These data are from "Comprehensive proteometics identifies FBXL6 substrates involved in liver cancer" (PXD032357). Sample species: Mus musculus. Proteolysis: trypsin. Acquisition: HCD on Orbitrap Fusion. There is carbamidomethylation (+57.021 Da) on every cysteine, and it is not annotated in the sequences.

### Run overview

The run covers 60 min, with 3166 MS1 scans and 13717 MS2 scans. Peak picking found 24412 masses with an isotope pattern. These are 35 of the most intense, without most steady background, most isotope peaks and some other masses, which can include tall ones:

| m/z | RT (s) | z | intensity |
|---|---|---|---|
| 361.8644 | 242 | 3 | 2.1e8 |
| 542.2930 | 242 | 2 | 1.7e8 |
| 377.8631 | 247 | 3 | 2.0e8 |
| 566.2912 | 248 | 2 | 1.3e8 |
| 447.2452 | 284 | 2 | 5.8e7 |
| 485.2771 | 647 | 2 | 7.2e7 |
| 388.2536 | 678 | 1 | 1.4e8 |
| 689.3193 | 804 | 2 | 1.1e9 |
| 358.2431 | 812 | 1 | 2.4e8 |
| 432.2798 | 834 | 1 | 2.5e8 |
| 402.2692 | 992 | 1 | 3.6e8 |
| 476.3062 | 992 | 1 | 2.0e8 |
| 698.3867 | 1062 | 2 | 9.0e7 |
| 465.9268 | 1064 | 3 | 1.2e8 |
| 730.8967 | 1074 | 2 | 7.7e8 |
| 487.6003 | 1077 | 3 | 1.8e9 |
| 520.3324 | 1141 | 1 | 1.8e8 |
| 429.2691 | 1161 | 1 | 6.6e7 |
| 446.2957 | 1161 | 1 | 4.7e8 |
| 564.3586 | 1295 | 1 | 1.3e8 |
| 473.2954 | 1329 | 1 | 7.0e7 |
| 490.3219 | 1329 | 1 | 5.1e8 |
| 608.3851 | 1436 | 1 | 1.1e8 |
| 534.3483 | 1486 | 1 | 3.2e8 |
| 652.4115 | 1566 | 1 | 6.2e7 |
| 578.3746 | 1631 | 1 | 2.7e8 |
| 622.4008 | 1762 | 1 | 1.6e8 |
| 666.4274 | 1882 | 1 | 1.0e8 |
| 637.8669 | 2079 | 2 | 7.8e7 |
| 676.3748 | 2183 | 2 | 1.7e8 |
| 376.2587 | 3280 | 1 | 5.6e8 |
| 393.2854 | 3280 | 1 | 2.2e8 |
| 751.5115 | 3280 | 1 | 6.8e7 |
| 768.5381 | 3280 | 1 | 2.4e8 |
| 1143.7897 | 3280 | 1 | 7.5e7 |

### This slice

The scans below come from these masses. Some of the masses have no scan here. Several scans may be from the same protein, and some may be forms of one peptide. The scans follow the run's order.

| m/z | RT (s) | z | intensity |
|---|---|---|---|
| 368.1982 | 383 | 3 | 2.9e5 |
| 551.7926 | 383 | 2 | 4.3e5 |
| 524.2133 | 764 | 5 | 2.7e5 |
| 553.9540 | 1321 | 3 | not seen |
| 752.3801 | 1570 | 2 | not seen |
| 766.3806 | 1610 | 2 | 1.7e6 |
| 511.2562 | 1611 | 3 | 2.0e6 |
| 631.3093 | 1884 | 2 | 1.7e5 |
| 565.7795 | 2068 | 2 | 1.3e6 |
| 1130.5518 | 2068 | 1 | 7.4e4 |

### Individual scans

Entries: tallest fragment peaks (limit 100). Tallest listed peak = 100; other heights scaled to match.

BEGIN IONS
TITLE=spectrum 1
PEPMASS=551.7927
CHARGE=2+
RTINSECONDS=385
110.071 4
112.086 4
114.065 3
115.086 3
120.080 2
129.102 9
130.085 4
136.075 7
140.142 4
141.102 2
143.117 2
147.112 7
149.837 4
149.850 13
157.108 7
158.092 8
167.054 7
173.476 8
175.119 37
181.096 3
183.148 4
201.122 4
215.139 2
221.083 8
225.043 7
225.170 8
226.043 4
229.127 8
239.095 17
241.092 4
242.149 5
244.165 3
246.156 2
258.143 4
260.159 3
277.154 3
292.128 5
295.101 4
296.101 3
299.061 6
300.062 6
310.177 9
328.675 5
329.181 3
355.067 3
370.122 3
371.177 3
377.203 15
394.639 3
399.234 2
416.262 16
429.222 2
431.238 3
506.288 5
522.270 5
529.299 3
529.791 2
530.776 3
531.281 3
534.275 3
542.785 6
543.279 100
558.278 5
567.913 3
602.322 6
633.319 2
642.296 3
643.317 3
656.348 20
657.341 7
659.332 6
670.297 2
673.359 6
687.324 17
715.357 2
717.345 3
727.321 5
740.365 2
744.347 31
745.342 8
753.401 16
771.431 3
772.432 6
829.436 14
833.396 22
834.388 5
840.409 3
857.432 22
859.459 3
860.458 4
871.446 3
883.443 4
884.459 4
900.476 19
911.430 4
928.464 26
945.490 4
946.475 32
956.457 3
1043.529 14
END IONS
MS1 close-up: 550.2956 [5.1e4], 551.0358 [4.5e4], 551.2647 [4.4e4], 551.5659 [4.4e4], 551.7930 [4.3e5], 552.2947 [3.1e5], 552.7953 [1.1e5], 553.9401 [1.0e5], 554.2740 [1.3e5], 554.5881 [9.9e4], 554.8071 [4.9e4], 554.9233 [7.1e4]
Fragment ions: 175.119 y1 | 246.156 y2 | 416.262 y4 | 602.322 y6 | 673.359 y7 | 833.396 y8 | 946.475 y9 | 558.278 b5 | 687.324 b6 | 744.347 b7 | 857.432 b8 | 429.222 b8++ | 928.464 b9 | 157.108 y1-H2O | 158.092 y1-NH3 | 229.127 y2-NH3 | 399.234 y4-NH3 | 656.348 y7-NH3 | 328.675 y7-NH3++ | 670.297 b6-NH3 | 727.321 b7-NH3 | 840.409 b8-NH3 | 911.430 b9-NH3 | 659.332 a6 | 829.436 a8 | 900.476 a9 | 542.785 prec-H2O++ | 543.279 prec-NH3++ | 242.149 GLA internal | 112.086 imm(R-NH3)
Rank 1: RICAGEGLAR
Confidence in the match: 99%

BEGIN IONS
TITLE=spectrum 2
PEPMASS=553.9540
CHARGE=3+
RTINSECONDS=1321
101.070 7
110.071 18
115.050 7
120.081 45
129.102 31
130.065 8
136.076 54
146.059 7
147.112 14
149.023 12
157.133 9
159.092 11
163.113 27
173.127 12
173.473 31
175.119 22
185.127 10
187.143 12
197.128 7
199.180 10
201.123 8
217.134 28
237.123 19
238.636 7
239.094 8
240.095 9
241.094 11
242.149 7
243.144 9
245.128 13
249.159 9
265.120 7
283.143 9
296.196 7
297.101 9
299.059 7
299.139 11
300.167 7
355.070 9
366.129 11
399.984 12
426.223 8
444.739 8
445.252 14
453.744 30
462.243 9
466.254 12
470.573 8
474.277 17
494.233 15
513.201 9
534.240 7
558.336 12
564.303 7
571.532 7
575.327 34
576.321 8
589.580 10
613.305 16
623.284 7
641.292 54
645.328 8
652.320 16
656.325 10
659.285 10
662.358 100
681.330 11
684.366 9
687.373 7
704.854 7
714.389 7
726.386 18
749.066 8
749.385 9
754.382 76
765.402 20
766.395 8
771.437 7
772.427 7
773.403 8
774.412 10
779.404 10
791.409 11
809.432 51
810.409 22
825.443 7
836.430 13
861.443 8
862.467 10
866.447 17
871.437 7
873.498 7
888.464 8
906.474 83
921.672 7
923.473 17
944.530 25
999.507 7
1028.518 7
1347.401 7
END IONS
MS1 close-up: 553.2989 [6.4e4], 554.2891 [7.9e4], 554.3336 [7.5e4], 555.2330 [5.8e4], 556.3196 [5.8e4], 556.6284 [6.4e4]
Fragment ions: 175.119 y1 | 474.277 y3 | 575.327 y4 | 662.358 y5 | 809.432 y6 | 906.474 y7 | 453.744 y7++ | 766.395 y12++ | 494.233 b4 | 641.292 b5 | 754.382 b6 | 426.223 b7++ | 645.328 y5-NH3 | 791.409 y6-H2O | 888.464 y7-H2O | 444.739 y7-H2O++ | 623.284 b5-H2O | 613.305 b11-H2O++ | 726.386 a6 | 217.134 PF-CO internal | 245.128 PF internal | 300.167 GK(+114.04) internal | 366.129 SDY internal | 513.201 SDYF internal | 120.081 imm(F) | 136.076 imm(Y)
Rank 1: KSDYFIPFSTGK(+114.04)R
Confidence in the match: 99%

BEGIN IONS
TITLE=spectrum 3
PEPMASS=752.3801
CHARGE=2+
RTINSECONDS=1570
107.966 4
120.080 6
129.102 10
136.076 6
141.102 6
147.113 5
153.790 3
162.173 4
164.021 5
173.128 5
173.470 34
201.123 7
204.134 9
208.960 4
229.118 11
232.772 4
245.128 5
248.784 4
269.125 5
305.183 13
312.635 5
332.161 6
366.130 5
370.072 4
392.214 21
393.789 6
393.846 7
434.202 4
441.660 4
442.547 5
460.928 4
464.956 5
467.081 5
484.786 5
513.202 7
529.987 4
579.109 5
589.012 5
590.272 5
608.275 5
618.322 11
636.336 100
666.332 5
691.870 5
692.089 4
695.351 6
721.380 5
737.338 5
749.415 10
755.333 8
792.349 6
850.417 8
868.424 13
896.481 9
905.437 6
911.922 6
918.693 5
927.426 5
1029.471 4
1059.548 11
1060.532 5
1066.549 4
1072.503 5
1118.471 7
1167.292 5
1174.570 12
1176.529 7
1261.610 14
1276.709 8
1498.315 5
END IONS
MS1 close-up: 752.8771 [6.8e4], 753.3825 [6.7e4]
Fragment ions: 147.113 y1 | 204.134 y2 | 305.183 y3 | 392.214 y4 | 636.336 y6 | 749.415 y7 | 896.481 y8 | 1059.548 y9 | 1174.570 y10 | 1261.610 y11 | 608.275 b4 | 755.333 b5 | 868.424 b6 | 129.102 y1-H2O | 618.322 y6-H2O | 737.338 b5-H2O | 850.417 b6-H2O | 245.128 PF internal | 332.161 PFS internal | 366.130 SDY internal | 120.080 imm(F) | 136.076 imm(Y)
Rank 1: K(+114.04)SDYFIPFSTGK
Confidence in the match: 99%

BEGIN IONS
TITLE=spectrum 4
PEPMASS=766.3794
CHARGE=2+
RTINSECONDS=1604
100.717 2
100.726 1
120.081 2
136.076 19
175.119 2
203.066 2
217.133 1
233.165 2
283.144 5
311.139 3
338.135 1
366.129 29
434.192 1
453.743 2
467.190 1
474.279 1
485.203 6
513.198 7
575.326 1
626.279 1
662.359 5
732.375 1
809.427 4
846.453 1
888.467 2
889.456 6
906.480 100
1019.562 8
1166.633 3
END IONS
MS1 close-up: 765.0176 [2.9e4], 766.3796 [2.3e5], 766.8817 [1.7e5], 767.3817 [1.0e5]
Compared with scan 2, the neutral mass is about 128.10 Da lighter. Shared peaks include scan 2's y1, y3, y4, y5, y6, y7 and y7++. Shifted by that mass: scan 2's b4 to 366.129 (b3 here), b5 to 513.198 (b4 here), b6 to 626.279 (b5 here).
Fragment ions: 175.119 y1 | 474.279 y3 | 575.326 y4 | 662.359 y5 | 809.427 y6 | 906.480 y7 | 453.743 y7++ | 1019.562 y8 | 1166.633 y9 | 203.066 b2 | 366.129 b3 | 513.198 b4 | 626.279 b5 | 888.467 y7-H2O | 889.456 y7-NH3 | 338.135 a3 | 485.203 a4 | 283.144 YF-CO internal | 311.139 YF internal | 120.081 imm(F) | 136.076 imm(Y)
Rank 1: SDYFIPFSTGK(+114.04)R
Confidence in the match: 99%

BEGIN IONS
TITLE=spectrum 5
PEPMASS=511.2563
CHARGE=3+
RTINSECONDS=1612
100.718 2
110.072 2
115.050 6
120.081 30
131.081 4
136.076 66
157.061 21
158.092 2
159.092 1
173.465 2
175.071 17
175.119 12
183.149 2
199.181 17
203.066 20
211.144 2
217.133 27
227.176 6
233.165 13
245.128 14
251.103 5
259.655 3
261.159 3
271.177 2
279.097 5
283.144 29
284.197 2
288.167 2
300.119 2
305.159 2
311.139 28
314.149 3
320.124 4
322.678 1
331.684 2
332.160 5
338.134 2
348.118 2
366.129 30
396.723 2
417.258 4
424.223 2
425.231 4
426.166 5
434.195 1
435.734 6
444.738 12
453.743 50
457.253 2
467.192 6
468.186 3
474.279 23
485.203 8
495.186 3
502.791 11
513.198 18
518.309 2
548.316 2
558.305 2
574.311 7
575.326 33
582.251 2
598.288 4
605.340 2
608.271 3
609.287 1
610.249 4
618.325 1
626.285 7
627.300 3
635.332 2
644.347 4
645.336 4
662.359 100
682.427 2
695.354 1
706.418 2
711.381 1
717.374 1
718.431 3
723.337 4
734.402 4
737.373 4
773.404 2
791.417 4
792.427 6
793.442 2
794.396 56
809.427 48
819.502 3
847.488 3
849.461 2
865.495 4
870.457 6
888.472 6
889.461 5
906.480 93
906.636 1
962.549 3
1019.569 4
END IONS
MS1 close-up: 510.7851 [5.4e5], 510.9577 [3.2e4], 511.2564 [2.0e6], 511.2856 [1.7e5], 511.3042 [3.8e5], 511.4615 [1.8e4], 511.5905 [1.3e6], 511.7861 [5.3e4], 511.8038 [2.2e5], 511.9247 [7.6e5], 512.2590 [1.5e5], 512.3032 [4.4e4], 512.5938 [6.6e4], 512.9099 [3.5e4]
The same neutral mass as scan 4, at another charge and at about the same time. Shared peaks include scan 4's y1, y3, y4, y5, y6, y7, y7++ and y8.
Fragment ions: 175.119 y1 | 417.258 y2 | 474.279 y3 | 575.326 y4 | 288.167 y4++ | 662.359 y5 | 331.684 y5++ | 809.427 y6 | 906.480 y7 | 453.743 y7++ | 1019.569 y8 | 203.066 b2 | 366.129 b3 | 513.198 b4 | 626.285 b5 | 723.337 b6 | 158.092 y1-NH3 | 457.253 y3-NH3 | 558.305 y4-NH3 | 644.347 y5-H2O | 645.336 y5-NH3 | 322.678 y5-H2O++ | 791.417 y6-H2O | 888.472 y7-H2O | 889.461 y7-NH3 | 444.738 y7-H2O++ | 348.118 b3-H2O | 495.186 b4-H2O | 608.271 b5-H2O | 175.071 a2 | 338.134 a3 | 485.203 a4 | 598.288 a5 | 183.149 IP-CO internal | 211.144 IP internal | 217.133 PF-CO internal | 233.165 FI-CO internal | 245.128 PF internal | 251.103 DY-CO internal | 261.159 FI internal | 279.097 DY internal | 283.144 YF-CO internal | 311.139 YF internal | 314.149 PFS-H2O internal | 332.160 PFS internal | 424.223 YFI internal | 426.166 DYF internal | 120.081 imm(F) | 136.076 imm(Y)
Rank 1: SDYFIPFSTGK(+114.04)R
Confidence in the match: 99%
Probably co-isolated: RFSLMVLR (2+), giving 518.309 y4 | 635.332 b5 | 718.431 y6 | 734.402 b6 | 847.488 b7 | 865.495 y7

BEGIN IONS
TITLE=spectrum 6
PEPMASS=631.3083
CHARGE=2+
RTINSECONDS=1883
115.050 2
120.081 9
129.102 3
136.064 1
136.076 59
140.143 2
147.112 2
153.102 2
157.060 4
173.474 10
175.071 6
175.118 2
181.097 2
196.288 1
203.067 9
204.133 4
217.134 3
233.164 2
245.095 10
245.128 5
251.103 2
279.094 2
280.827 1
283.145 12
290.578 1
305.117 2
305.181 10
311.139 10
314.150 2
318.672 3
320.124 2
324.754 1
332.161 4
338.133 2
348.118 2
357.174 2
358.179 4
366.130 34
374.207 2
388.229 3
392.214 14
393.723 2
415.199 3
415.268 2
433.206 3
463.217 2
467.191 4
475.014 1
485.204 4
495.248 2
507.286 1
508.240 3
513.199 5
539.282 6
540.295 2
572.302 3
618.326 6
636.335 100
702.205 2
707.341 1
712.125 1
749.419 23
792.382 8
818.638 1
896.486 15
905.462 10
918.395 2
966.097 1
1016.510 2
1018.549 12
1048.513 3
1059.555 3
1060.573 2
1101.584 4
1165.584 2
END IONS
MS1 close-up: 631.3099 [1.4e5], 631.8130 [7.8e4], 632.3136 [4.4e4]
Relative to scan 3, the neutral mass is about 242.14 Da lighter. Recurring here: that scan's y1, y2, y3, y4, y6, y7, y8 and y9. Shifted by that mass: scan 3's b4 to 366.130 (b3 here), b5 to 513.199 (b4 here).
Fragment ions: 147.112 y1 | 204.133 y2 | 305.181 y3 | 392.214 y4 | 539.282 y5 | 636.335 y6 | 318.672 y6++ | 749.419 y7 | 896.486 y8 | 1059.555 y9 | 203.067 b2 | 366.130 b3 | 513.199 b4 | 129.102 y1-H2O | 374.207 y4-H2O | 618.326 y6-H2O | 348.118 b3-H2O | 175.071 a2 | 338.133 a3 | 485.204 a4 | 217.134 PF-CO internal | 245.128 PF internal | 283.145 YF-CO internal | 311.139 YF internal | 314.150 PFS-H2O internal | 332.161 PFS internal | 433.206 PFST internal | 120.081 imm(F) | 136.076 imm(Y)
Rank 1: SDYFIPFSTGK
Confidence in the match: 99%

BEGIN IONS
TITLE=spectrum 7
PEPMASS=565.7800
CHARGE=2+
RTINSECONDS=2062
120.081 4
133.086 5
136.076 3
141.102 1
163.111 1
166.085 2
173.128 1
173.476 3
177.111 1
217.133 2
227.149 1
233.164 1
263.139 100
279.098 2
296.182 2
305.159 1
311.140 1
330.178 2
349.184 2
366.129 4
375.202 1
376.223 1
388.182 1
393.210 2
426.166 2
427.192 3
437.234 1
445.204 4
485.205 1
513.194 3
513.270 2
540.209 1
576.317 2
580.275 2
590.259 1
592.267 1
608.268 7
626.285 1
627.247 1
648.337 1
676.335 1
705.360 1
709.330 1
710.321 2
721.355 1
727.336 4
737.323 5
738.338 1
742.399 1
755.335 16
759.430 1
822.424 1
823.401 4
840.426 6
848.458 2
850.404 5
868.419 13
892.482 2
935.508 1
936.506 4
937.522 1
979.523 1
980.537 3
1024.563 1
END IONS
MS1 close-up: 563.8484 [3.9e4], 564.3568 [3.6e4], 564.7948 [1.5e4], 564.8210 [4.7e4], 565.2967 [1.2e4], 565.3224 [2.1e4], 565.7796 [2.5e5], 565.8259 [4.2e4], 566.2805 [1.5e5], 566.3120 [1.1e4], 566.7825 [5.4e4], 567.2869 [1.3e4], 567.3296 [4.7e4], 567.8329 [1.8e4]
Compared with scan 3, this peptide measures about 373.20 Da lighter. The peaks in common include that scan's b4, b5 and b6. Shifted by that mass: that scan's y6 to 263.139 (y2 here), y7 to 376.223 (y3 here).
Fragment ions: 166.085 y1 | 263.139 y2 | 376.223 y3 | 330.178 b2 | 445.204 b3 | 608.268 b4 | 755.335 b5 | 868.419 b6 | 427.192 b3-H2O | 590.259 b4-H2O | 737.323 b5-H2O | 850.404 b6-H2O | 580.275 a4 | 727.336 a5 | 840.426 a6 | 279.098 DY internal | 311.140 YF internal | 366.129 SDY internal | 426.166 DYF internal | 513.194 SDYF internal | 120.081 imm(F) | 136.076 imm(Y)
Rank 1: K(+114.04)SDYFIPF
Confidence in the match: 99%

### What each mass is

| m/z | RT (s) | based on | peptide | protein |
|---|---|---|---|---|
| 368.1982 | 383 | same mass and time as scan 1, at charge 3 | RICAGEGLAR | Cyp2c37 (or a close relative) |
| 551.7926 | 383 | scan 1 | RICAGEGLAR | Cyp2c37 (or a close relative) |
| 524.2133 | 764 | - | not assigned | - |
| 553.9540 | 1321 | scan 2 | KSDYFIPFSTGK(+114.04)R | Cyp2c37 |
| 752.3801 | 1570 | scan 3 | K(+114.04)SDYFIPFSTGK | Cyp2c37 |
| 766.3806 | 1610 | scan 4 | SDYFIPFSTGK(+114.04)R | Cyp2c37 |
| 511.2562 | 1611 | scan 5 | SDYFIPFSTGK(+114.04)R | Cyp2c37 |
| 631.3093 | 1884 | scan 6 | SDYFIPFSTGK | Cyp2c37 |
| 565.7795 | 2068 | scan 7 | K(+114.04)SDYFIPF | Cyp2c37 |
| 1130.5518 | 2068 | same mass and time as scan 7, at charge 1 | K(+114.04)SDYFIPF | Cyp2c37 |

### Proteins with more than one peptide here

- Scans 1, 2, 3, 4, 5, 6 and 7: 6 peptides of Cytochrome P450 2C37 (Cyp2c37, P56654). These scans cover residues 421-442 of its 490 residues. 1 of the peptides could also come from a close relative.